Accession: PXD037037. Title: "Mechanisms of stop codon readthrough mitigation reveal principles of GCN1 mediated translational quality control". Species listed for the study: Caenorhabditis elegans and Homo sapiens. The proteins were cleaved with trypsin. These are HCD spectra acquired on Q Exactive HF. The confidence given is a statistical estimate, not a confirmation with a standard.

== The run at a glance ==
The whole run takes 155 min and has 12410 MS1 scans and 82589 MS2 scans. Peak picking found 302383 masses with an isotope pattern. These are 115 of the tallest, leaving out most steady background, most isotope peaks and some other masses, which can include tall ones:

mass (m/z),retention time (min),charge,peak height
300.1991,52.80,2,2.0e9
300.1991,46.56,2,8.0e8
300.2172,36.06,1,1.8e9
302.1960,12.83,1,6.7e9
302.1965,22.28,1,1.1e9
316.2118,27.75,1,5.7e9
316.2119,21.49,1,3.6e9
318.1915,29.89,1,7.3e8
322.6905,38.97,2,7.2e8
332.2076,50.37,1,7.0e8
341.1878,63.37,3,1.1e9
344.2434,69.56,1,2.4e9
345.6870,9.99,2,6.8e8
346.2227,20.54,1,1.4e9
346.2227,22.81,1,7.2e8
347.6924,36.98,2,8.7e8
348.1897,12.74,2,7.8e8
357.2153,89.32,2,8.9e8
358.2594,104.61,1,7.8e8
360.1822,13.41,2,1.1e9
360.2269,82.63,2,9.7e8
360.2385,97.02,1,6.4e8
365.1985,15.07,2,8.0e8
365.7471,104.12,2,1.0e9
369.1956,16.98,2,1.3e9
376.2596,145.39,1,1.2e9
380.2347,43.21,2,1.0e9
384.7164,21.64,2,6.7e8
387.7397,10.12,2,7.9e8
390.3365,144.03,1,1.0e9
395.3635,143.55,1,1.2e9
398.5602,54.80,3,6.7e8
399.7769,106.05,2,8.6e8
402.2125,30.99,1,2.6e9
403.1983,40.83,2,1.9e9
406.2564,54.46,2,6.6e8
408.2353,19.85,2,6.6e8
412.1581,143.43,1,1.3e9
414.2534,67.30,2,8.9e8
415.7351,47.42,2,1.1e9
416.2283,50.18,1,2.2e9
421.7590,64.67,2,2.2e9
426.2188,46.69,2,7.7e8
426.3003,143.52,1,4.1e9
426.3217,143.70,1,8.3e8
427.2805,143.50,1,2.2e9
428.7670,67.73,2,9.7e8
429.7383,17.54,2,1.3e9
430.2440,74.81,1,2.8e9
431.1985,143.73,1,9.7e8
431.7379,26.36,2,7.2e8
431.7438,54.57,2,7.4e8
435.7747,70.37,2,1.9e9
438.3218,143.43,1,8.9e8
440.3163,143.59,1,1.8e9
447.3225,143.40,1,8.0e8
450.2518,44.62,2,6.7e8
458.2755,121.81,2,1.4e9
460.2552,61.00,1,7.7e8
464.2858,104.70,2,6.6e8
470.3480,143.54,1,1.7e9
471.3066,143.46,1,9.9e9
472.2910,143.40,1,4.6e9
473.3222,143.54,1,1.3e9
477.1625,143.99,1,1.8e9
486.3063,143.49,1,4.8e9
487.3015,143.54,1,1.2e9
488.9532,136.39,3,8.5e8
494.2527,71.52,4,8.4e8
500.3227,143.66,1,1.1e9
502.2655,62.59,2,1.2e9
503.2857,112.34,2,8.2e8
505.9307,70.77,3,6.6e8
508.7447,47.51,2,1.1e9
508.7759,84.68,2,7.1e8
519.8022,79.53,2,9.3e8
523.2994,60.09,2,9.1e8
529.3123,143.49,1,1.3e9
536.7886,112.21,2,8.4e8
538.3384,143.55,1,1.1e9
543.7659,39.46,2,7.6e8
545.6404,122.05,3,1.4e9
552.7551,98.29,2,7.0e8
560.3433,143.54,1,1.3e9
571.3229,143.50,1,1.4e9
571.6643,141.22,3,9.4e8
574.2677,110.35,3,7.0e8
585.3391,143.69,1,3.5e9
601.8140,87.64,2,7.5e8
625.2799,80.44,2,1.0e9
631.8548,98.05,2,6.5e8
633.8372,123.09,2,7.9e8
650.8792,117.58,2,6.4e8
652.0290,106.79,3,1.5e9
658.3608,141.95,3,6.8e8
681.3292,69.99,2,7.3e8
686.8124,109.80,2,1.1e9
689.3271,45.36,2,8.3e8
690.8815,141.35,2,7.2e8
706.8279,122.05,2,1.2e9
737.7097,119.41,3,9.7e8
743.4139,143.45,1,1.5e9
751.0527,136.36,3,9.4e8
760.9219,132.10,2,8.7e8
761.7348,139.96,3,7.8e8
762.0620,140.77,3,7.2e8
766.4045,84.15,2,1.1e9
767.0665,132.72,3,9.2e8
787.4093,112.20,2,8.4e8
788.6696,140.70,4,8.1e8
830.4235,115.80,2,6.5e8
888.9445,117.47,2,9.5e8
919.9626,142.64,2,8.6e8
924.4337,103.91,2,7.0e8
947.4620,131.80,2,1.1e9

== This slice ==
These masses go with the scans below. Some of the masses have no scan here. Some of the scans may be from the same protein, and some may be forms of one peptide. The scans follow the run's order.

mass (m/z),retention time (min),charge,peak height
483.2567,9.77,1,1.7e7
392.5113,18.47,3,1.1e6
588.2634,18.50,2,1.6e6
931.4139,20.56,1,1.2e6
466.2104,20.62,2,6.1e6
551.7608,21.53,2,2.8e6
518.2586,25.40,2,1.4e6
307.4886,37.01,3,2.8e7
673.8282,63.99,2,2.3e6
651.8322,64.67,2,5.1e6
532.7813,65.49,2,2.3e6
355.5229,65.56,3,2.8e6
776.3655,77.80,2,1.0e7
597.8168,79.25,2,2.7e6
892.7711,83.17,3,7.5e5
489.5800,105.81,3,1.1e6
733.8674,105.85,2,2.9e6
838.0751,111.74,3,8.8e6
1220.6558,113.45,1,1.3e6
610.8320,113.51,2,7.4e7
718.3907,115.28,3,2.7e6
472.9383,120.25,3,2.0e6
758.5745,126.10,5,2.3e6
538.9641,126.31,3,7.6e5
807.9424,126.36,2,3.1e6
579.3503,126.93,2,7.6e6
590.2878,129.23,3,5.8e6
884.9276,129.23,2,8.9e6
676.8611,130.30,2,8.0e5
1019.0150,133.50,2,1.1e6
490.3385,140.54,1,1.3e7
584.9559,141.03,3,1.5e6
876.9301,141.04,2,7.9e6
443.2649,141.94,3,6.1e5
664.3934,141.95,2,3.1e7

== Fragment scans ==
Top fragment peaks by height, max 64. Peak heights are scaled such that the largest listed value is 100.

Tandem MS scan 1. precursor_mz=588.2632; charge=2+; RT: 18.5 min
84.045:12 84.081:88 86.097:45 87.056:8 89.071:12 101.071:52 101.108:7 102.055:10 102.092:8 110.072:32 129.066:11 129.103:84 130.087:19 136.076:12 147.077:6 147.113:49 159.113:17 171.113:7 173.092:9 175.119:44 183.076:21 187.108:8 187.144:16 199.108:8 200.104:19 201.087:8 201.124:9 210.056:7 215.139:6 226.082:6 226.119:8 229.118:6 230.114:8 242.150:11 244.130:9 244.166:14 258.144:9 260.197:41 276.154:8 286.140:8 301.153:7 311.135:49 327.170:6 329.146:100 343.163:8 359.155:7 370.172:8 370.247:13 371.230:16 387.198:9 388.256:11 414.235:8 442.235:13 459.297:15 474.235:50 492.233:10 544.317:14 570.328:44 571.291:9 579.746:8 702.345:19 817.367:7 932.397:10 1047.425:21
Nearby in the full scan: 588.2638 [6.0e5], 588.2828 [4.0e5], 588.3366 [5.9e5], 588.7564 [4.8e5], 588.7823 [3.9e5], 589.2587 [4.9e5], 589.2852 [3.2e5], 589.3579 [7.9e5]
Fragment ions: 175.12 -> y1 +R; 387.20 -> y3 +PD; 474.24 -> y4 +S; 702.35 -> y6 +LN[+0.9840]; 817.37 -> y7 +D; 932.40 -> y8 +D; 1047.43 -> y9 +D; 244.13 -> b2 +KD; 359.16 -> b3 +D; 370.17 -> y3-NH3; 343.16 -> y6-NH3(2+); 226.12 -> b2-H2O; 101.11 -> a1; 579.75 -> precursor-NH3(2+); 84.08 -> imm K-NH3; 86.10 -> imm L/I
Candidate peptides:
  KDDDLN[+0.9840]SPDR (firm)
Protein: Secreted protein (perm-2, O44145)

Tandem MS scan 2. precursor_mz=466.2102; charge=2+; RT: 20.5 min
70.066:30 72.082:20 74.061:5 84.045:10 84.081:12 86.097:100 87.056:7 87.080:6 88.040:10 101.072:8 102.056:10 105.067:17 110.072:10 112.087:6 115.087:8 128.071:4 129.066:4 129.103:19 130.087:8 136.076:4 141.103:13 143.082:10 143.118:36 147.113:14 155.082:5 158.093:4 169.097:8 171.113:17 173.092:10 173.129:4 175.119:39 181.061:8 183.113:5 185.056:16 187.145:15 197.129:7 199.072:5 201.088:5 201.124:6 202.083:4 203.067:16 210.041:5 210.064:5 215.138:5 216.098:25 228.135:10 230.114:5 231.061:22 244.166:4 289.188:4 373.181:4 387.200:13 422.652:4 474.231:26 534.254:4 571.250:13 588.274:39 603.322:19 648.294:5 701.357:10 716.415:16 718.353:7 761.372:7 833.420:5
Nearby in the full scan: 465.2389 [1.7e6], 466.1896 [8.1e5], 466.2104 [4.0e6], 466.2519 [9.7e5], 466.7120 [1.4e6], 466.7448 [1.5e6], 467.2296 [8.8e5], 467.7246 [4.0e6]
Relative to scan 1, the neutral mass is about 244.11 Da lighter. The peaks in common include that scan's y1, y3 and y4.
Fragment ions: 175.12 -> y1 +R; 387.20 -> y3 +PD; 474.23 -> y4 +S; 588.27 -> y5 +N; 701.36 -> y6 +L; 231.06 -> b2 +DD; 158.09 -> y1-NH3; 571.25 -> y5-NH3; 88.04 -> a1; 203.07 -> a2; 202.08 -> internal NS; 228.14 -> internal LN; 70.07 -> imm P; 86.10 -> imm L/I; 87.06 -> imm N; 112.09 -> imm R-NH3
Candidate peptides:
  DDLNSPDR (firm)
Protein: Secreted protein (perm-2, O44145)

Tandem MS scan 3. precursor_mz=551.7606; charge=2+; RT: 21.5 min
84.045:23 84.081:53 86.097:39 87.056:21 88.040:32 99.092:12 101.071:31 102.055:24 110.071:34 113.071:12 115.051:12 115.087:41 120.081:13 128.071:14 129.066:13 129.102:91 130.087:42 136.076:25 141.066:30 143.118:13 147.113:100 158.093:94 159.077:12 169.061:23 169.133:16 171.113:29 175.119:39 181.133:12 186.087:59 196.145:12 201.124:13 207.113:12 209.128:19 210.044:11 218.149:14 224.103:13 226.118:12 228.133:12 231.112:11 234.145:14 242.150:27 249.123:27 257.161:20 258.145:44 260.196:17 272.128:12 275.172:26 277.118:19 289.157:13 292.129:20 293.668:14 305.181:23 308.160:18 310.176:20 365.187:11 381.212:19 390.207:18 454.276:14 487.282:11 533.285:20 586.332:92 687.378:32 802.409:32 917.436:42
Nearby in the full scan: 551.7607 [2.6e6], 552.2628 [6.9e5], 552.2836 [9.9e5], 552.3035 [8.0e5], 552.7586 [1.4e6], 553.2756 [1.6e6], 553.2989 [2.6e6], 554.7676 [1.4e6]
Fragment ions: 175.12 -> y1 +R; 289.16 -> y2 +N; 390.21 -> y3 +T; 586.33 -> y5 +PV; 293.67 -> y5(2+); 687.38 -> y6 +T; 802.41 -> y7 +D; 917.44 -> y8 +D; 186.09 -> b2 +NA; 169.06 -> b2-NH3; 87.06 -> a1; 158.09 -> a2; 88.04 -> imm D
Candidate peptides:
  NADDTPVTNR (firm)
Protein: Eukaryotic translation initiation factor 4E-4 (ife-4, Q22888)

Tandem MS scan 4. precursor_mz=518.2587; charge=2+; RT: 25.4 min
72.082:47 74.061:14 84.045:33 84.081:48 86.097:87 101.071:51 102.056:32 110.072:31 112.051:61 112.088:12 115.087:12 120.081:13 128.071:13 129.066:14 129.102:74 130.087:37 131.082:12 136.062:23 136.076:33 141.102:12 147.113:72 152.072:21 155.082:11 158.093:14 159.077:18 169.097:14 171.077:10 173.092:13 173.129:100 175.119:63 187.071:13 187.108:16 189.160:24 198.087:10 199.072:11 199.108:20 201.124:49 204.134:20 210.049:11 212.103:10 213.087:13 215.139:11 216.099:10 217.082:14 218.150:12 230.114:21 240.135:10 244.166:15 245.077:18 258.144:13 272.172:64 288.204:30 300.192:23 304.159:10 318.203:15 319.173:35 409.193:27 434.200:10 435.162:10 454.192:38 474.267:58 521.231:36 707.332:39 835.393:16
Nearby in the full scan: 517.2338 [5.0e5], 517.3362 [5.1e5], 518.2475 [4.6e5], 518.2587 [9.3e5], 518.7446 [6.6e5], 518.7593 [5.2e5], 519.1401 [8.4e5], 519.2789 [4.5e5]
Fragment ions: 175.12 -> y1 +R; 319.17 -> y3 +GS; 434.20 -> y4 +D; 521.23 -> y5 +S; 707.33 -> y7 +SV; 835.39 -> y8 +Q; 201.12 -> b2 +SL; 158.09 -> y1-NH3; 409.19 -> y8-H2O(2+); 173.13 -> a2; 72.08 -> imm V; 84.05 -> imm Q-NH3; 86.10 -> imm L/I; 101.07 -> imm Q; 112.09 -> imm R-NH3
Candidate peptides:
  SLQSVSDGSR (firm)
Protein: FERM domain-containing protein (tln-1, G5EGK1)

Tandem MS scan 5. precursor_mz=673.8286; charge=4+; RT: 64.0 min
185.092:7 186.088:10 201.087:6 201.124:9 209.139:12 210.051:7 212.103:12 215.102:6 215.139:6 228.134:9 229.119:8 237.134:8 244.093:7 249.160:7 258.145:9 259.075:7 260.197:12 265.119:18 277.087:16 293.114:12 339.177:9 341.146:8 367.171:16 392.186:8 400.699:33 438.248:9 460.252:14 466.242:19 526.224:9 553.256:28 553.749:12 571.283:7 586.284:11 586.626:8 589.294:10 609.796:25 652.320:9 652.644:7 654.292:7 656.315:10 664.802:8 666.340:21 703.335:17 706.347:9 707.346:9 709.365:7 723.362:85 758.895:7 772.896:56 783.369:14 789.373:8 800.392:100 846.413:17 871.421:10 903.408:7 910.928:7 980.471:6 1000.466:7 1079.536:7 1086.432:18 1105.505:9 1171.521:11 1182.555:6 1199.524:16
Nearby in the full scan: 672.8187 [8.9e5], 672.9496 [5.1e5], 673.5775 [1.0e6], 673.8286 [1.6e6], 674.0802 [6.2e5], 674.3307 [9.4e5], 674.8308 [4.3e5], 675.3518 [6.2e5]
Fragment ions: 460.25 -> y4; 589.29 -> y5 +E; 703.34 -> y6 +N; 800.39 -> y7 +P; 400.70 -> y7(2+); 871.42 -> y8 +A; 1000.47 -> y9 +E; 367.17 -> b4; 466.24 -> b5 +V; 1105.51 -> b11; 553.26 -> b11(2+); 609.80 -> b12(2+) +L; 666.34 -> b13(2+) +I; 723.36 -> b14(2+) +N; 772.90 -> b15(2+) +V; 846.41 -> b16(2+) +M[+15.9949]; 910.93 -> b17(2+) +E; 258.15 -> y2-NH3; 571.28 -> y5-H2O; 783.37 -> y7-NH3; 392.19 -> y7-NH3(2+); 212.10 -> b3-H2O; 339.18 -> a4; 438.25 -> a5; 186.09 -> internal GQ; 201.09 -> internal EA; 209.14 -> internal HV-CO; 228.13 -> internal IN; 237.13 -> internal HV; 244.09 -> internal NE; 259.08 -> internal M[+15.9949]E-H2O; 277.09 -> internal M[+15.9949]E; 341.15 -> internal PNE; 526.22 -> internal PNEGQ
Candidate peptides:
  TAGHVGETSQHLINVM[+15.9949]EAPNEGQQK at M+1 (firm)
Protein: FERM domain-containing protein (tln-1, G5EGK1)

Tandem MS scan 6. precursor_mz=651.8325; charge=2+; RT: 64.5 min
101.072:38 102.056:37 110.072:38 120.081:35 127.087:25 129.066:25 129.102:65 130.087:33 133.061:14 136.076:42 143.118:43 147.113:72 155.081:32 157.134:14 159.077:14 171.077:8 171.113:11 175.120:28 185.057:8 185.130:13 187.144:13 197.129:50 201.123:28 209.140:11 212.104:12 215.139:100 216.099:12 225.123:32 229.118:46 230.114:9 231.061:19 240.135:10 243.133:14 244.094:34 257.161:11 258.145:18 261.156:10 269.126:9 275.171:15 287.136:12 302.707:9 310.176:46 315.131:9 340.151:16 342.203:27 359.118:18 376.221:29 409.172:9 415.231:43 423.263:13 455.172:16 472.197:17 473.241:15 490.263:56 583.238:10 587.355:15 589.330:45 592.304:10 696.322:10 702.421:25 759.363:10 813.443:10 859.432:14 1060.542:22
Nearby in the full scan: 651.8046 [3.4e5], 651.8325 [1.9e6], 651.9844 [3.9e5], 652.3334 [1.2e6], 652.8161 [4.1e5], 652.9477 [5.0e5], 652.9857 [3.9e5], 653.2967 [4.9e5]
Fragment ions: 147.11 -> y1 +K; 275.17 -> y2 +Q; 376.22 -> y3 +T; 490.26 -> y4 +N; 589.33 -> y5 +V; 702.42 -> y6 +L; 1060.54 -> y9 +DDQ; 243.13 -> b2 +EL; 129.10 -> y1-H2O; 130.09 -> y1-NH3; 257.16 -> y2-H2O; 258.15 -> y2-NH3; 473.24 -> y4-NH3; 813.44 -> y7-NH3; 225.12 -> b2-H2O; 340.15 -> b3-H2O; 455.17 -> b4-H2O; 583.24 -> b5-H2O; 696.32 -> b6-H2O; 102.06 -> a1; 215.14 -> a2; 359.12 -> internal DDQ; 101.07 -> imm Q
Candidate peptides:
  ELDDQLVNTQK (firm)
Protein: FERM domain-containing protein (tln-1, G5EGK1)

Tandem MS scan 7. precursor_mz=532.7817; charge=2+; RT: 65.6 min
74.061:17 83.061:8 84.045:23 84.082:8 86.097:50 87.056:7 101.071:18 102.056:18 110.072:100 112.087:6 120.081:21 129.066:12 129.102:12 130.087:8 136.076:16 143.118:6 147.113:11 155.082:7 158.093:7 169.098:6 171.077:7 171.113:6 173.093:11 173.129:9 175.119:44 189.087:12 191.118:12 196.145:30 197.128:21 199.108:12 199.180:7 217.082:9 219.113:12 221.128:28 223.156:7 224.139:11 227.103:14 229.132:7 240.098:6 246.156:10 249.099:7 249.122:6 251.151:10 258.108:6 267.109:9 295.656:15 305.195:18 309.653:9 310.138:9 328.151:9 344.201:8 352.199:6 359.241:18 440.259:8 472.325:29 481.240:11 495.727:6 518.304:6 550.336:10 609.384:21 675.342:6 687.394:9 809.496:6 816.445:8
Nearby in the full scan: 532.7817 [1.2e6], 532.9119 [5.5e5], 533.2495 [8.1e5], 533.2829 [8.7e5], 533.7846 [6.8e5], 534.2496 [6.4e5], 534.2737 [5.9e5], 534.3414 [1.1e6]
Fragment ions: 175.12 -> y1 +R; 550.34 -> y4 +YLV; 687.39 -> y5 +H; 344.20 -> y5(2+); 816.45 -> y6 +E; 249.12 -> b2 +TF; 158.09 -> y1-NH3; 74.06 -> a1; 221.13 -> a2; 84.05 -> imm E-H2O; 86.10 -> imm L/I; 102.06 -> imm E; 110.07 -> imm H; 112.09 -> imm R-NH3; 120.08 -> imm F; 136.08 -> imm Y
Candidate peptides:
  TFEHYLVR (firm)
Protein: FERM domain-containing protein (tln-1, G5EGK1)

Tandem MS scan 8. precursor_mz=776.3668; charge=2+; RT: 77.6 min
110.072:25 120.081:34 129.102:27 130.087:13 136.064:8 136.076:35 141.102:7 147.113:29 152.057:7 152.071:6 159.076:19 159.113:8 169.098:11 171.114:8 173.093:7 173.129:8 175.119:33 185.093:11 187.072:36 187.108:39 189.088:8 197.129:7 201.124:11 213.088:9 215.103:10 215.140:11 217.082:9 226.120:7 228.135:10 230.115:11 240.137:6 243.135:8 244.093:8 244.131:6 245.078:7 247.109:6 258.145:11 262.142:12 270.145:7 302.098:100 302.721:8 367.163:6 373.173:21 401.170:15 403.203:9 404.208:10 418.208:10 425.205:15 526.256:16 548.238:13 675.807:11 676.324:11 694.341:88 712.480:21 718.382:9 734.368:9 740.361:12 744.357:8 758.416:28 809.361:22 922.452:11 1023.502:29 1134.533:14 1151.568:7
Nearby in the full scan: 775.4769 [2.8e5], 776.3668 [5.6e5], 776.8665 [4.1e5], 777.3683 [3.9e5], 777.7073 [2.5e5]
Fragment ions: 147.11 -> y1 +K; 262.14 -> y2 +D; 425.21 -> y3 +Y; 526.26 -> y4 +T; 694.34 -> y6 +PA; 809.36 -> y7 +D; 922.45 -> y8 +I; 1023.50 -> y9 +T; 1151.57 -> y10 +Q; 187.07 -> b2 +GE; 302.10 -> b3 +D; 401.17 -> b4 +V; 129.10 -> y1-H2O; 130.09 -> y1-NH3; 244.13 -> y2-H2O; 676.32 -> y6-H2O; 1134.53 -> y10-NH3; 159.08 -> a2; 373.17 -> a4; 141.10 -> internal PA-CO; 169.10 -> internal PA; 173.09 -> internal AT; 185.09 -> internal DP-CO; 187.11 -> internal DV-CO; 197.13 -> internal TI-H2O; 213.09 -> internal DP; 215.10 -> internal DV; 215.14 -> internal TI; 217.08 -> internal ED-CO; 228.14 -> internal VQ; 230.12 -> internal QT; 245.08 -> internal ED; 270.15 -> internal PAT; 548.24 -> internal PATYD; 136.08 -> imm Y
Candidate peptides:
  GEDVQTIDPATYDK (firm)
Protein: Electron transfer flavoprotein-ubiquinone oxidoreductase, mitochondrial (let-721, Q11190)

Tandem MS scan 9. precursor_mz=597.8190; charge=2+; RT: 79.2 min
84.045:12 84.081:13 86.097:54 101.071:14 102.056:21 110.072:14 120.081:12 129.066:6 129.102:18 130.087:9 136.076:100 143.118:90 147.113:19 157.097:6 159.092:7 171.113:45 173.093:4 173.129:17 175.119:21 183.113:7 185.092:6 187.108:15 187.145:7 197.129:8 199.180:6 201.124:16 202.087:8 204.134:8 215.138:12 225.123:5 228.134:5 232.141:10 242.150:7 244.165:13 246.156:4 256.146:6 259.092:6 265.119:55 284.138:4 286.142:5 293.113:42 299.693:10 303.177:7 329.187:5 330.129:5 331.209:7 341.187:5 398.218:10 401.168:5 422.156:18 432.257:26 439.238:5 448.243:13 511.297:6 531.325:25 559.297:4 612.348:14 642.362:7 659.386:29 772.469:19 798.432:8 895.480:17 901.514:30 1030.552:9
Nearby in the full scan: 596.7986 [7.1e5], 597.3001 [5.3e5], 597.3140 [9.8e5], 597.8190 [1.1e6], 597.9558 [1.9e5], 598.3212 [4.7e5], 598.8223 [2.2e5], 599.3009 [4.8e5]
Fragment ions: 147.11 -> y1 +K; 204.13 -> y2 +G; 398.22 -> y4 +GH; 511.30 -> y5 +L; 612.35 -> y6 +T; 798.43 -> y7 +W; 895.48 -> y8 +P; 448.24 -> y8(2+); 171.11 -> b2 +GI; 129.10 -> y1-H2O; 130.09 -> y1-NH3; 187.11 -> y2-NH3; 439.24 -> y8-H2O(2+); 143.12 -> a2; 84.05 -> imm E-H2O; 84.08 -> imm K-NH3; 86.10 -> imm L/I; 102.06 -> imm E; 110.07 -> imm H; 159.09 -> imm W
Candidate peptides:
  GIEPWTLGHGK (firm)
Protein: Electron transfer flavoprotein-ubiquinone oxidoreductase, mitochondrial (let-721, Q11190)

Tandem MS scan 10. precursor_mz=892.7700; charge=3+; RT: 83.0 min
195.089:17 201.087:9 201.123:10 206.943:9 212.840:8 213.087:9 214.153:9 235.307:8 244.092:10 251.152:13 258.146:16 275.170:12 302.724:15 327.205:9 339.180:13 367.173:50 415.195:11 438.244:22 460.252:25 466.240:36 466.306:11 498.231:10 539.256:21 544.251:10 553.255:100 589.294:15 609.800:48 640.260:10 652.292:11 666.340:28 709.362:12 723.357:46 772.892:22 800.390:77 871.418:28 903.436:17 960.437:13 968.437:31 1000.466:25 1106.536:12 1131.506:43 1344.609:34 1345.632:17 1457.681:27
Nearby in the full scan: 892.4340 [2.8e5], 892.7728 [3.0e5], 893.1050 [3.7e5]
Fragment ions: 275.17 -> y2 +QK; 460.25 -> y4 +GQ; 589.29 -> y5 +E; 800.39 -> y7 +PN; 871.42 -> y8 +A; 1000.47 -> y9 +E; 1131.51 -> y10 +M; 1344.61 -> y12 +NV; 1457.68 -> y13 +I; 367.17 -> b4; 466.24 -> b5 +V; 652.29 -> b7 +GE; 968.44 -> b10 +TSQ; 553.26 -> b11(2+) +H; 609.80 -> b12(2+) +L; 666.34 -> b13(2+) +I; 723.36 -> b14(2+) +N; 772.89 -> b15(2+) +V; 258.15 -> y2-NH3; 544.25 -> b11-H2O(2+); 438.24 -> a5; 201.09 -> internal EA; 244.09 -> internal NE; 251.15 -> internal HL
Candidate peptides:
  TAGHVGETSQHLINVMEAPNEGQQK at M+1 (firm)
Protein: FERM domain-containing protein (tln-1, G5EGK1)

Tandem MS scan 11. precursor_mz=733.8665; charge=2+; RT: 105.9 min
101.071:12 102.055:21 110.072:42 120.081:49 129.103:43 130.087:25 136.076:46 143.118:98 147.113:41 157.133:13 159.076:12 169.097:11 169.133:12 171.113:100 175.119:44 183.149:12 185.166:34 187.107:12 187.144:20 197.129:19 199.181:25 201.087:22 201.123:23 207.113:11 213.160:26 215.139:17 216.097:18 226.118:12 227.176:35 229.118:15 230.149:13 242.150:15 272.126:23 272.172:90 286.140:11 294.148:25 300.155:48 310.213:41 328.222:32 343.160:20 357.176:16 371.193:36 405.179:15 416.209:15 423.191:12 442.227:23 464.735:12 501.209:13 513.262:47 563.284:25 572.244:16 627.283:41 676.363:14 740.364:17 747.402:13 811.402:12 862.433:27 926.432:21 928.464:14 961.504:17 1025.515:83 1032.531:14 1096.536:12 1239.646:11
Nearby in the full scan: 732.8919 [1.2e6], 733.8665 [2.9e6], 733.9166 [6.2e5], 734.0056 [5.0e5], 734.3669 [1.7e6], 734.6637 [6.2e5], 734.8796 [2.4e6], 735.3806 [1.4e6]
Fragment ions: 147.11 -> y1 +K; 294.15 -> y2 +M[+15.9949]; 423.19 -> y3 +E; 627.28 -> y5 +GF; 740.36 -> y6 +I; 811.40 -> y7 +A; 926.43 -> y8 +D; 1096.54 -> y10 +AV; 171.11 -> b2 +AV; 300.16 -> b3 +E; 371.19 -> b4 +A; 442.23 -> b5 +A; 129.10 -> y1-H2O; 130.09 -> y1-NH3; 230.15 -> y2-CH4SO; 405.18 -> y3-H2O; 563.28 -> y5-CH4SO; 676.36 -> y6-CH4SO; 747.40 -> y7-CH4SO; 862.43 -> y8-CH4SO; 961.50 -> y9-CH4SO; 1032.53 -> y10-CH4SO; 143.12 -> a2; 201.09 -> internal EA; 201.12 -> internal VE-CO; 229.12 -> internal VE; 242.15 -> internal AAV; 272.13 -> internal EAA; 286.14 -> internal AVD; 357.18 -> internal AAVD; 102.06 -> imm E; 120.08 -> imm F
Candidate peptides:
  AVEAAVDAIGFEM[+15.9949]K (firm)
Protein: FERM domain-containing protein (tln-1, G5EGK1)

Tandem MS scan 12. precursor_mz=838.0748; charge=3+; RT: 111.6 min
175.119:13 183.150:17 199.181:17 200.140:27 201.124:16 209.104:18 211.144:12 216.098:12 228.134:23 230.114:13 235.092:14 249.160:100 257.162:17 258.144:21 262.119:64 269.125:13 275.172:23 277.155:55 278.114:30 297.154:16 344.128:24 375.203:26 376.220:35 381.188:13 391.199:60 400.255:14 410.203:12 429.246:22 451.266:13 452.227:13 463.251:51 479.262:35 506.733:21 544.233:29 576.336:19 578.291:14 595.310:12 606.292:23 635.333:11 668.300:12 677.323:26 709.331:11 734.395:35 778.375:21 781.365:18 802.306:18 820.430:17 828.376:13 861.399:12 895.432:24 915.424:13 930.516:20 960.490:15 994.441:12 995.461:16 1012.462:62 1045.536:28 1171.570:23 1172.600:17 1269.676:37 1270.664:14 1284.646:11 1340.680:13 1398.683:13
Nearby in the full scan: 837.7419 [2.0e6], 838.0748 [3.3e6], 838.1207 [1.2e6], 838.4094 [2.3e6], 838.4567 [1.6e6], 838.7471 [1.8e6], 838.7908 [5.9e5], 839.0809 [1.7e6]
Fragment ions: 235.09 -> y2 +SE; 544.23 -> y5 +HAT; 802.31 -> y7 +EE; 1012.46 -> y9 +PI; 506.73 -> y9(2+); 277.16 -> b2 +IY; 391.20 -> b3 +N; 1171.57 -> b11; 1284.65 -> b12 +L; 1398.68 -> b13 +N; 994.44 -> y9-H2O; 995.46 -> y19-H2O(2+); 249.16 -> a2; 381.19 -> internal SVGH; 677.32 -> internal PIEEHA
Candidate peptides:
  IYNISVGHATDLNTPIEEHATSE at M+1 (good)
Protein: Innexin-16 (inx-16, O61787)

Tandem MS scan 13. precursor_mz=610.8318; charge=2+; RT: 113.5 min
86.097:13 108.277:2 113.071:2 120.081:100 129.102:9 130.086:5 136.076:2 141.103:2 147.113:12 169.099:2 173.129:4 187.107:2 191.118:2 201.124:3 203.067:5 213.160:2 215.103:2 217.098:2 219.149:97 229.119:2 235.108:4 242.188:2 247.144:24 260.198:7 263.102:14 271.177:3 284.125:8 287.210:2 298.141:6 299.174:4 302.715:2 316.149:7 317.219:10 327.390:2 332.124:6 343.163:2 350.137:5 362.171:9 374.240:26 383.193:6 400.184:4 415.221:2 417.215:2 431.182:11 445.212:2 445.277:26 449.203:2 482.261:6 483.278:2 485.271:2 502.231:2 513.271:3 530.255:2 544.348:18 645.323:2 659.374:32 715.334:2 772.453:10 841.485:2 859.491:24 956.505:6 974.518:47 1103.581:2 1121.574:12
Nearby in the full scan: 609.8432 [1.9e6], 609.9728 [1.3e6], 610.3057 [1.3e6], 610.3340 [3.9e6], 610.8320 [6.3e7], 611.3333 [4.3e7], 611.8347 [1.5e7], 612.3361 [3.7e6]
Fragment ions: 147.11 -> y1 +K; 260.20 -> y2 +L; 317.22 -> y3 +G; 374.24 -> y4 +G; 445.28 -> y5 +A; 544.35 -> y6 +V; 659.37 -> y7 +D; 772.45 -> y8 +I; 859.49 -> y9 +S; 974.52 -> y10 +D; 1121.57 -> y11 +F; 247.14 -> b2 +VF; 362.17 -> b3 +D; 449.20 -> b4 +S; 129.10 -> y1-H2O; 130.09 -> y1-NH3; 242.19 -> y2-H2O; 841.49 -> y9-H2O; 956.51 -> y10-H2O; 1103.58 -> y11-H2O; 219.15 -> a2; 173.13 -> internal SI-CO; 187.11 -> internal DV-CO; 201.12 -> internal SI; 203.07 -> internal DS; 215.10 -> internal DV; 229.12 -> internal ID; 235.11 -> internal FD-CO; 263.10 -> internal FD; 298.14 -> internal DSI-H2O; 299.17 -> internal AGGL; 316.15 -> internal DSI; 332.12 -> internal FDS-H2O; 343.16 -> internal DVAG; 350.14 -> internal FDS; 415.22 -> internal SIDV; 86.10 -> imm L/I; 120.08 -> imm F
Candidate peptides:
  VFDSIDVAGGLK (firm)
Protein: Ribonuclease T2 protein rnst-2 (rnst-2, O61887)

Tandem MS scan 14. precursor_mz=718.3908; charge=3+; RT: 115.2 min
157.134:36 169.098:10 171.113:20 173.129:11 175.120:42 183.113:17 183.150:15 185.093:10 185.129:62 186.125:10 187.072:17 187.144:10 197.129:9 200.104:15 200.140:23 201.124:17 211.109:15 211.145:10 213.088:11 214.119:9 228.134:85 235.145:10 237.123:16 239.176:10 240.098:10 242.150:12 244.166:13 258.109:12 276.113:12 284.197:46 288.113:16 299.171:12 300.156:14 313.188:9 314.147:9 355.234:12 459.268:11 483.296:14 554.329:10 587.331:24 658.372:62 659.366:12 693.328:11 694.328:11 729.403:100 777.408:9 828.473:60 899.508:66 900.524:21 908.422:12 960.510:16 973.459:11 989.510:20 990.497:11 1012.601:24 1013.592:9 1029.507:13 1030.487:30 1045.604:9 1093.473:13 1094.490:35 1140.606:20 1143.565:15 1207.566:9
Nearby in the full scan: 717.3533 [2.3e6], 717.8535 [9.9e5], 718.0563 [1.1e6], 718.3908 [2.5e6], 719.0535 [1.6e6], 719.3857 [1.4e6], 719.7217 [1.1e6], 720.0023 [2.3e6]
Fragment ions: 175.12 -> y1 +R; 459.27 -> y4 +NAV; 587.33 -> y5 +Q; 658.37 -> y6 +A; 729.40 -> y7 +A; 828.47 -> y8 +V; 899.51 -> y9 +A; 1012.60 -> y10 +L; 185.13 -> b2 +AL; 284.20 -> b3 +V; 355.23 -> b4 +A; 483.30 -> b6 +GA; 554.33 -> b7 +A; 157.13 -> a2; 171.11 -> internal VA; 200.10 -> internal AQ; 228.13 -> internal VAG; 240.10 -> internal QE-H2O; 242.15 -> internal QL; 258.11 -> internal QE; 299.17 -> internal VAGA; 313.19 -> internal QLA; 314.15 -> internal AQN
Candidate peptides:
  ALVAGAASNQEQLAVAAQNAVR at M+1 (firm)
Protein: FERM domain-containing protein (tln-1, G5EGK1)

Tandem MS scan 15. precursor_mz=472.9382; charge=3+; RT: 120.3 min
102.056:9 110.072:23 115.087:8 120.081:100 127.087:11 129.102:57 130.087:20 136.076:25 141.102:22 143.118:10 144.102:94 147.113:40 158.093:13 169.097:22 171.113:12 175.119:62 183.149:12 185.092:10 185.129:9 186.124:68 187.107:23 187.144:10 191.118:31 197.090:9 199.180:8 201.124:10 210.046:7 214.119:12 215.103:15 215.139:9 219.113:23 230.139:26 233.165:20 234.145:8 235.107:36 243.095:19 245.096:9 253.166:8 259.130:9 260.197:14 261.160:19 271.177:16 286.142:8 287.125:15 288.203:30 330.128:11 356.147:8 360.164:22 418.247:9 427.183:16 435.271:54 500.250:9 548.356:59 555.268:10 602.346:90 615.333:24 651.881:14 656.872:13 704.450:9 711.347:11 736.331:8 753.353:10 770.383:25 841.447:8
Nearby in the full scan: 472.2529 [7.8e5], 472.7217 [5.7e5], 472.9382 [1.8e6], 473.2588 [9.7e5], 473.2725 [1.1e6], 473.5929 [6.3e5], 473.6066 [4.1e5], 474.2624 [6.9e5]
Fragment ions: 175.12 -> y1 +R; 288.20 -> y2 +L; 435.27 -> y3 +F; 548.36 -> y4 +L; 704.45 -> y6 +GV; 602.35 -> y10(2+); 651.88 -> y11(2+) +V; 214.12 -> b2 +NV; 770.38 -> b7; 158.09 -> y1-NH3; 271.18 -> y2-NH3; 418.25 -> y3-NH3; 197.09 -> b2-NH3; 753.35 -> b7-NH3; 186.12 -> a2; 233.17 -> internal LF-CO; 261.16 -> internal LF; 500.25 -> internal LRDD; 120.08 -> imm F
Candidate peptides:
  NVLRDDGVLFLR (firm)
Protein: Innexin-16 (inx-16, O61787)

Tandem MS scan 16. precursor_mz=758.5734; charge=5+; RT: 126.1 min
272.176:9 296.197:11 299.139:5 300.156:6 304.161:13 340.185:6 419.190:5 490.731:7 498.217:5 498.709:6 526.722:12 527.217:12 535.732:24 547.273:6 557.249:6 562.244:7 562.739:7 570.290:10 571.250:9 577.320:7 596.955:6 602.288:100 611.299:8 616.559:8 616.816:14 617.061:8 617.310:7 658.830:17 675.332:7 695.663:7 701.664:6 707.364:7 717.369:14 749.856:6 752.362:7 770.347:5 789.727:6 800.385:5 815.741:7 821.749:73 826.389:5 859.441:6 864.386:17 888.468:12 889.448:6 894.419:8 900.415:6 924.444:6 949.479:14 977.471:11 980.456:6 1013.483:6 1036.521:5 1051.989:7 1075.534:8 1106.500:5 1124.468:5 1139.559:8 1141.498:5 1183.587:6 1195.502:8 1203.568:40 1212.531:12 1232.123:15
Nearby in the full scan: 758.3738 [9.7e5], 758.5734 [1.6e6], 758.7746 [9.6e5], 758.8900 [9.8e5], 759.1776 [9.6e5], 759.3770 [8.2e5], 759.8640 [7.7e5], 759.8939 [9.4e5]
Fragment ions: 577.32 -> y5; 717.37 -> y18(3+); 1183.59 -> y20(2+) +TD; 1232.12 -> y21(2+) +P; 821.75 -> y21(3+); 859.44 -> y22(3+) +I; 770.35 -> b6; 535.73 -> b9(2+) +NEG; 1141.50 -> b10 +A; 571.25 -> b10(2+); 1212.53 -> b11 +A; 498.22 -> b8-H2O(2+); 498.71 -> b8-NH3(2+); 526.72 -> b9-H2O(2+); 527.22 -> b9-NH3(2+); 1124.47 -> b10-NH3; 562.24 -> b10-H2O(2+); 562.74 -> b10-NH3(2+); 1195.50 -> b11-NH3; 617.31 -> internal PTDFR
Candidate peptides:
  QFEHDLNEGAAIPTDFRPEHLQQTAEHVSEITK at M+1 (good)
Protein: FERM domain-containing protein (tln-1, G5EGK1)

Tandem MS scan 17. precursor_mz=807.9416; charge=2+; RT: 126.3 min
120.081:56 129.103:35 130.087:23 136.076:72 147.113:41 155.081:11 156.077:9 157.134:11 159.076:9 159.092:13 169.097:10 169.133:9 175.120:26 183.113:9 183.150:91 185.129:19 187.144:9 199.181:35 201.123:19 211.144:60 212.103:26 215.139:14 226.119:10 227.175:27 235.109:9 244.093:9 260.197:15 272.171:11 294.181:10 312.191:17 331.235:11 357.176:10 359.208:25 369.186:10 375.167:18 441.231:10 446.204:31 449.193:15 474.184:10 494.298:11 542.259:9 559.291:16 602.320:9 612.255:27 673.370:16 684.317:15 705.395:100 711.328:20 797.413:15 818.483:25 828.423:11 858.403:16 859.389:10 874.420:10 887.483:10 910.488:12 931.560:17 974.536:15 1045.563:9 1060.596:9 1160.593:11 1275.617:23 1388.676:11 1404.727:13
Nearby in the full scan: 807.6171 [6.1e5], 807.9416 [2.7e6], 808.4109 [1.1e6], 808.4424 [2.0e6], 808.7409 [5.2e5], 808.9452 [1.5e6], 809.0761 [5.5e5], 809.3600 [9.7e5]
Fragment ions: 147.11 -> y1 +K; 260.20 -> y2 +L; 331.24 -> y3 +A; 494.30 -> y4 +Y; 705.40 -> y6 +PN; 818.48 -> y7 +I; 931.56 -> y8 +I; 1060.60 -> y9 +E; 1404.73 -> y12 +TEN; 211.14 -> b2 +PL; 312.19 -> b3 +T; 441.23 -> b4 +E; 684.32 -> b6 +NE; 797.41 -> b7 +I; 910.49 -> b8 +I; 129.10 -> y1-H2O; 130.09 -> y1-NH3; 294.18 -> b3-H2O; 183.15 -> a2; 157.13 -> internal AL-CO; 185.13 -> internal AL; 187.14 -> internal LT-CO; 199.18 -> internal II-CO; 212.10 -> internal PN; 215.14 -> internal LT; 227.18 -> internal II; 235.11 -> internal YA; 244.09 -> internal EN; 357.18 -> internal NEI; 375.17 -> internal PNY; 446.20 -> internal PNYA; 474.18 -> internal TENE; 559.29 -> internal PNYAL; 136.08 -> imm Y
Candidate peptides:
  PLTENEIIPNYALK (firm)
Protein: E3 ubiquitin-protein ligase CHIP (chn-1, G5ECY6)

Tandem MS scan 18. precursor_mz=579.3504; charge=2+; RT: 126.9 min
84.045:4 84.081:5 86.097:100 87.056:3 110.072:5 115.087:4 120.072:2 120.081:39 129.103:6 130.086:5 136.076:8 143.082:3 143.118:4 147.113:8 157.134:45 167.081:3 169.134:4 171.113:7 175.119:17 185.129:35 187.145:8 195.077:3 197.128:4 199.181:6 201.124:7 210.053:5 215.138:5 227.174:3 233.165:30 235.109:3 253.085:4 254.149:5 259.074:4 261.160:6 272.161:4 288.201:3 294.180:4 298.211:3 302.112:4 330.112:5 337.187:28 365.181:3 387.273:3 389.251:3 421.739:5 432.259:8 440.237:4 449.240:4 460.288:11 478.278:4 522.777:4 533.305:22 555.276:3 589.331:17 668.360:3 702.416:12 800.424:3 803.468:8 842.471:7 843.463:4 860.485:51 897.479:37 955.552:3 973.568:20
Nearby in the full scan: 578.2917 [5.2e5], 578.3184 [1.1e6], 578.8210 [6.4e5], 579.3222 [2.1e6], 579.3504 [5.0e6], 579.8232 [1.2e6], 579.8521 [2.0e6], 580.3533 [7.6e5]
Fragment ions: 175.12 -> y1 +R; 288.20 -> y2 +I; 389.25 -> y3 +T; 460.29 -> y4 +A; 589.33 -> y5 +E; 702.42 -> y6 +I; 803.47 -> y7 +T; 860.49 -> y8 +G; 973.57 -> y9 +I; 185.13 -> b2 +AL; 298.21 -> b3 +I; 842.47 -> y8-H2O; 843.46 -> y8-NH3; 421.74 -> y8-H2O(2+); 955.55 -> y9-H2O; 478.28 -> y9-H2O(2+); 157.13 -> a2; 143.12 -> internal IG-CO; 171.11 -> internal IG; 187.15 -> internal TI-CO; 197.13 -> internal TI-H2O; 199.18 -> internal LI-CO; 215.14 -> internal TI; 227.17 -> internal LI; 254.15 -> internal IGT-H2O; 272.16 -> internal IGT; 84.05 -> imm E-H2O; 86.10 -> imm L/I
Candidate peptides:
  ALIGTIEATIR (firm)
Protein: FERM domain-containing protein (tln-1, G5EGK1)

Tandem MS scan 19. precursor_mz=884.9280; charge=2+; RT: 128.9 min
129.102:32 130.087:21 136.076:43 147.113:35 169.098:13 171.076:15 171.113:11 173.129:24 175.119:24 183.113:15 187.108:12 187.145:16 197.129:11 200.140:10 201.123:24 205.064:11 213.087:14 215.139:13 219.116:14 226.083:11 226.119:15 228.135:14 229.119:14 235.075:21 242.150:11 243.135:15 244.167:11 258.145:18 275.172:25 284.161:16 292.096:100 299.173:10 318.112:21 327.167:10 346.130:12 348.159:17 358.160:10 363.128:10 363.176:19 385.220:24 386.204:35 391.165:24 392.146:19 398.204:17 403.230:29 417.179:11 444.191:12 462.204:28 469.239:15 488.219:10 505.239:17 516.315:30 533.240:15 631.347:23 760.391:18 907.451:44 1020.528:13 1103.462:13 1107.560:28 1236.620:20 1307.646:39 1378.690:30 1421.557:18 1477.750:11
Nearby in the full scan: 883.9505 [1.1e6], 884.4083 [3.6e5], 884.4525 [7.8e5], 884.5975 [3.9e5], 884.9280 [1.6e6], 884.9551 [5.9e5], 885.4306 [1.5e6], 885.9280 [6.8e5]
Fragment ions: 147.11 -> y1 +K; 275.17 -> y2 +Q; 403.23 -> y3 +Q; 516.32 -> y4 +I; 631.35 -> y5 +D; 760.39 -> y6 +E; 907.45 -> y7 +F; 1020.53 -> y8 +I; 1107.56 -> y9 +S; 1236.62 -> y10 +E; 1307.65 -> y11 +A; 1378.69 -> y12 +A; 1477.75 -> y13 +V; 292.10 -> b3 +SGM[+15.9949]; 391.17 -> b4 +V; 462.20 -> b5 +A; 533.24 -> b6 +A; 129.10 -> y1-H2O; 130.09 -> y1-NH3; 258.15 -> y2-NH3; 385.22 -> y3-H2O; 386.20 -> y3-NH3; 327.17 -> b4-CH4SO; 398.20 -> b5-CH4SO; 444.19 -> b5-H2O; 469.24 -> b6-CH4SO; 171.11 -> internal VA; 173.13 -> internal SI-CO; 183.11 -> internal SI-H2O; 201.12 -> internal SI; 205.06 -> internal GM[+15.9949]; 229.12 -> internal DI; 242.15 -> internal IQ; 358.16 -> internal EDI; 392.15 -> internal FED
Candidate peptides:
  SGM[+15.9949]VAAESIFEDIQQK (firm)
Protein: Electron transfer flavoprotein-ubiquinone oxidoreductase, mitochondrial (let-721, Q11190)

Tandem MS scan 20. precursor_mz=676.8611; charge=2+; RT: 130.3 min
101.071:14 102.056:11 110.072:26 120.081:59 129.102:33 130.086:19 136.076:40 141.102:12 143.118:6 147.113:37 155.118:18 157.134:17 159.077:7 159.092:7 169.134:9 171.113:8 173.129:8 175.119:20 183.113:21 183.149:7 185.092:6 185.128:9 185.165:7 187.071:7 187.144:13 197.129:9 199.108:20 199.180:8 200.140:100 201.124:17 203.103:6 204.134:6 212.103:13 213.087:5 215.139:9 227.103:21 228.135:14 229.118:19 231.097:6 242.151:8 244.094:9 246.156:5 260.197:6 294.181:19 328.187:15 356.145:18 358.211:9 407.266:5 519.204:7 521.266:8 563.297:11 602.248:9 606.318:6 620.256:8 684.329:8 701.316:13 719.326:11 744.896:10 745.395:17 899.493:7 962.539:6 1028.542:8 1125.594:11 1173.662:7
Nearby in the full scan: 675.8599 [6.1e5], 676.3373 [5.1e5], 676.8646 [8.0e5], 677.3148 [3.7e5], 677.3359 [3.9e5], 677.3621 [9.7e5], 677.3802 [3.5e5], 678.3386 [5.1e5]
Fragment ions: 147.11 -> y1 +K; 294.18 -> y2 +F; 407.27 -> y3 +I; 899.49 -> y7; 1028.54 -> y8 +E; 1125.59 -> y9 +P; 563.30 -> y9(2+); 228.14 -> b2 +NI; 129.10 -> y1-H2O; 130.09 -> y1-NH3; 200.14 -> a2; 356.15 -> internal PEE; 620.26 -> internal PEEYT; 719.33 -> internal PEEYTV; 102.06 -> imm E; 120.08 -> imm F; 136.08 -> imm Y
Candidate peptides:
  NIPEEYTVIFK (firm)
Protein: Phosphatidylinositol 3-kinase catalytic subunit type 3 (vps-34, Q9TXI7)

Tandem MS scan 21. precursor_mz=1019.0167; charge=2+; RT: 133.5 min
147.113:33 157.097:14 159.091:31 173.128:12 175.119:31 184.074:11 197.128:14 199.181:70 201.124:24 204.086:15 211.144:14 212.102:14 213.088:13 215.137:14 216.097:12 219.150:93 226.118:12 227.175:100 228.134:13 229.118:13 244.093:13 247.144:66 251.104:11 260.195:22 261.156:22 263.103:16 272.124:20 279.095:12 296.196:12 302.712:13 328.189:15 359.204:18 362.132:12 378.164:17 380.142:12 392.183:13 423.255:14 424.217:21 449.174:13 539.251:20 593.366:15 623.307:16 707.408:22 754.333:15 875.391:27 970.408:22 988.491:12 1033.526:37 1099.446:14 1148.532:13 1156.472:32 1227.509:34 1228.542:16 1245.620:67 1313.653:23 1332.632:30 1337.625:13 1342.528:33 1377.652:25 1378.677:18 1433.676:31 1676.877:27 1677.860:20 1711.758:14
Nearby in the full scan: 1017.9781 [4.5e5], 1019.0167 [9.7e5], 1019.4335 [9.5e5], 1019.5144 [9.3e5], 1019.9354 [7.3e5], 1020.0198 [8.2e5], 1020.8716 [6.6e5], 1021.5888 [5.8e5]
Fragment ions: 147.11 -> y1 +K; 260.20 -> y2 +L; 423.26 -> y3 +Y; 593.37 -> y5 +GL; 707.41 -> y6 +N; 1033.53 -> y10; 1245.62 -> y12 +PD; 623.31 -> y12(2+); 1332.63 -> y13 +S; 1433.68 -> y14 +T; 1711.76 -> y16 +DY; 227.18 -> b2 +LL; 199.18 -> a2; 212.10 -> internal GGP; 362.13 -> internal DYT-H2O; 378.16 -> internal VDY; 380.14 -> internal DYT
Candidate peptides:
  LLVDYTSPDGGPDNGLYLK (firm)
Protein: CUB_2 domain-containing protein (CELE_M02D8.5, Q21464)

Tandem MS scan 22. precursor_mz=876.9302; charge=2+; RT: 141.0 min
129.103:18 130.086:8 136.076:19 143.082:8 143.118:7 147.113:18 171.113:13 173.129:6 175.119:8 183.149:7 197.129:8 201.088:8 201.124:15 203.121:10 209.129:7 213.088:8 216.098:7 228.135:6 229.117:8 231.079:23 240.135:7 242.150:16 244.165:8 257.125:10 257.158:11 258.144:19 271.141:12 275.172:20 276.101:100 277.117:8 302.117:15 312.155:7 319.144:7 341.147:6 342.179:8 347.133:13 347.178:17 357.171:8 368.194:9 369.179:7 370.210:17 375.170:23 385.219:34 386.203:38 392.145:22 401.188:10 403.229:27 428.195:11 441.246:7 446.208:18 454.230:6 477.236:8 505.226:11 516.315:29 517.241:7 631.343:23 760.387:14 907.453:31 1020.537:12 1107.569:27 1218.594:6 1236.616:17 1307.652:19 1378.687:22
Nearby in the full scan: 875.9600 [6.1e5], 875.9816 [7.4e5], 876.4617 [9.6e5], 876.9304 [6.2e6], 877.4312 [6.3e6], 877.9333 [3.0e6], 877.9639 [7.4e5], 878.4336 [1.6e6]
Compared with scan 19, this peptide measures about 16.00 Da lighter. The peaks in common include that scan's y5, y6, y7, y8, y9, y10, y11 and y12. Shifted by that mass: that scan's b3 to 276.10, b4 to 375.17, b5 to 446.21, b6 to 517.24.
Fragment ions: 147.11 -> y1 +K; 275.17 -> y2 +Q; 403.23 -> y3 +Q; 516.32 -> y4 +I; 631.34 -> y5 +D; 760.39 -> y6 +E; 907.45 -> y7 +F; 1020.54 -> y8 +I; 1107.57 -> y9 +S; 1236.62 -> y10 +E; 1307.65 -> y11 +A; 1378.69 -> y12 +A; 276.10 -> b3 +SGM; 375.17 -> b4 +V; 446.21 -> b5 +A; 517.24 -> b6 +A; 129.10 -> y1-H2O; 130.09 -> y1-NH3; 258.14 -> y2-NH3; 385.22 -> y3-H2O; 386.20 -> y3-NH3; 1218.59 -> y10-H2O; 428.20 -> b5-H2O; 347.18 -> a4; 143.08 -> internal AA; 143.12 -> internal VA-CO; 171.11 -> internal VA; 173.13 -> internal SI-CO; 201.09 -> internal AE; 201.12 -> internal SI; 229.12 -> internal DI; 242.15 -> internal IQ; 257.13 -> internal QQ; 277.12 -> internal FE; 370.21 -> internal IQQ; 392.15 -> internal FED; 477.24 -> internal ESIF; 505.23 -> internal IFED
Candidate peptides:
  SGMVAAESIFEDIQQK (firm)
Protein: Electron transfer flavoprotein-ubiquinone oxidoreductase, mitochondrial (let-721, Q11190)

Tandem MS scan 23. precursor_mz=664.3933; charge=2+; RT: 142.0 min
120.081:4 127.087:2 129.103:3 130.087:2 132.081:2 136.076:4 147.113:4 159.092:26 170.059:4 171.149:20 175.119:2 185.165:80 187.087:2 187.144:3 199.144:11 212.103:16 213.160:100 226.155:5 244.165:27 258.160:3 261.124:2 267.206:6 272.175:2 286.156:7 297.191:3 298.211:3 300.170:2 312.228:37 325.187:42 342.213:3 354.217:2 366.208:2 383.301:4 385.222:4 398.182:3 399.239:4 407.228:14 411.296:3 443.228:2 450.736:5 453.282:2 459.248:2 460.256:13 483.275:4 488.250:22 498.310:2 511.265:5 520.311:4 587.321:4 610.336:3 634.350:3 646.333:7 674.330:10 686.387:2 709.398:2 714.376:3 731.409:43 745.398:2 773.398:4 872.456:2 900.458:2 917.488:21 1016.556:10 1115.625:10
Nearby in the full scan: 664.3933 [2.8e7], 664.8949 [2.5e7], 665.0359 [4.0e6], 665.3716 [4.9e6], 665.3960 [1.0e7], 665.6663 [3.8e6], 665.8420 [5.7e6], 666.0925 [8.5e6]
Fragment ions: 147.11 -> y1 +K; 244.17 -> y2 +P; 407.23 -> y3 +Y; 520.31 -> y4 +L; 634.35 -> y5 +N; 731.41 -> y6 +P; 366.21 -> y6(2+); 917.49 -> y7 +W; 459.25 -> y7(2+); 1016.56 -> y8 +V; 1115.63 -> y9 +V; 213.16 -> b2 +LV; 312.23 -> b3 +V; 411.30 -> b4 +V; 129.10 -> y1-H2O; 130.09 -> y1-NH3; 226.16 -> y2-H2O; 714.38 -> y6-NH3; 900.46 -> y7-NH3; 450.74 -> y7-NH3(2+); 185.17 -> a2; 383.30 -> a4; 171.15 -> internal VV-CO; 199.14 -> internal VV; 212.10 -> internal PN; 258.16 -> internal VW-CO; 261.12 -> internal YP; 286.16 -> internal VW; 298.21 -> internal VVV; 325.19 -> internal PNL; 385.22 -> internal VVW; 398.18 -> internal WPN; 488.25 -> internal PNLY; 511.27 -> internal WPNL; 136.08 -> imm Y; 159.09 -> imm W
Candidate peptides:
  LVVVWPNLYPK (firm)
Protein: Ribonuclease T2 protein rnst-2 (rnst-2, O61887)

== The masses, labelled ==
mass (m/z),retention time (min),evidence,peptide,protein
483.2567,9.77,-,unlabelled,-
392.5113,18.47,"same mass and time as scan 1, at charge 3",KDDDLN[+0.9840]SPDR,perm-2
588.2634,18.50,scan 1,KDDDLN[+0.9840]SPDR,perm-2
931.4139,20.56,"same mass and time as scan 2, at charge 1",DDLNSPDR,perm-2
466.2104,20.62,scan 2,DDLNSPDR,perm-2
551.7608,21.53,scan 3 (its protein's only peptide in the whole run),NADDTPVTNR,ife-4 (rests on one peptide)
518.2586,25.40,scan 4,SLQSVSDGSR,tln-1
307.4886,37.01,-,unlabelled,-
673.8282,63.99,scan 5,TAGHVGETSQHLINVM[+15.9949]EAPNEGQQK at M+1,tln-1
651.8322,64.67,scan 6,ELDDQLVNTQK,tln-1
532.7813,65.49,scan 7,TFEHYLVR,tln-1
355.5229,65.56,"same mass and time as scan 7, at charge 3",TFEHYLVR,tln-1
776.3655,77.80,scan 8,GEDVQTIDPATYDK,let-721
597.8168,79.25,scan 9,GIEPWTLGHGK,let-721
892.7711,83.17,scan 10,TAGHVGETSQHLINVMEAPNEGQQK at M+1,tln-1
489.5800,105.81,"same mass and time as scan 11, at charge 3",AVEAAVDAIGFEM[+15.9949]K,tln-1
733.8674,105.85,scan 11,AVEAAVDAIGFEM[+15.9949]K,tln-1
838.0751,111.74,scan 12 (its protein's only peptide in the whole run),IYNISVGHATDLNTPIEEHATSE at M+1,inx-16 (rests on one peptide)
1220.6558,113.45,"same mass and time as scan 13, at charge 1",VFDSIDVAGGLK,rnst-2
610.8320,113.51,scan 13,VFDSIDVAGGLK,rnst-2
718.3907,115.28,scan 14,ALVAGAASNQEQLAVAAQNAVR at M+1,tln-1
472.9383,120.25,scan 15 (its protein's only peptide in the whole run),NVLRDDGVLFLR,inx-16 (rests on one peptide)
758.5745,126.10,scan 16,QFEHDLNEGAAIPTDFRPEHLQQTAEHVSEITK at M+1,tln-1
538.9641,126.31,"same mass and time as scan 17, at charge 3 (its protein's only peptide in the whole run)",PLTENEIIPNYALK,chn-1 (rests on one peptide)
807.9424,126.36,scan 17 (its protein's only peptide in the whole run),PLTENEIIPNYALK,chn-1 (rests on one peptide)
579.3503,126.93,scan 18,ALIGTIEATIR,tln-1
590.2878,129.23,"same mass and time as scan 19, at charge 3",SGM[+15.9949]VAAESIFEDIQQK,let-721
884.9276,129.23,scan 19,SGM[+15.9949]VAAESIFEDIQQK,let-721
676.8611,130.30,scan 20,NIPEEYTVIFK,vps-34
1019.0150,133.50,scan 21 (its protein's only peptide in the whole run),LLVDYTSPDGGPDNGLYLK,CUB_2 domain-containing protein (Q21464) (rests on one peptide)
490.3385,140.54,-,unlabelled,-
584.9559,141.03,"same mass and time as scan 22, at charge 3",SGMVAAESIFEDIQQK,let-721
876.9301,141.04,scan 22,SGMVAAESIFEDIQQK,let-721
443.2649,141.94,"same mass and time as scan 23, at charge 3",LVVVWPNLYPK,rnst-2
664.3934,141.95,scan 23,LVVVWPNLYPK,rnst-2

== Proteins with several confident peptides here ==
- Scans 1 and 2: 2 peptides of Secreted protein (perm-2, O44145). These scans cover residues 182-191 of its 203 residues.
- Scans 4, 5, 6, 7, 10, 11, 14, 16 and 18: 8 peptides of FERM domain-containing protein (tln-1, G5EGK1). These scans cover residues 68-75, 528-538, 671-695, 1092-1102, 1407-1416, 2043-2064 and 2156-2202 of its 2553 residues.
- Scans 8, 9, 19 and 22: 3 peptides of Electron transfer flavoprotein-ubiquinone oxidoreductase, mitochondrial (let-721, Q11190). These scans cover residues 387-416 and 459-469 of its 597 residues.
- Scans 12 and 15: 2 peptides of Innexin-16 (inx-16, O61787). These scans cover residues 321-332 and 350-372 of its 372 residues.
- Scans 13 and 23: 2 peptides of Ribonuclease T2 protein rnst-2 (rnst-2, O61887). These scans cover residues 94-104 and 141-152 of its 279 residues.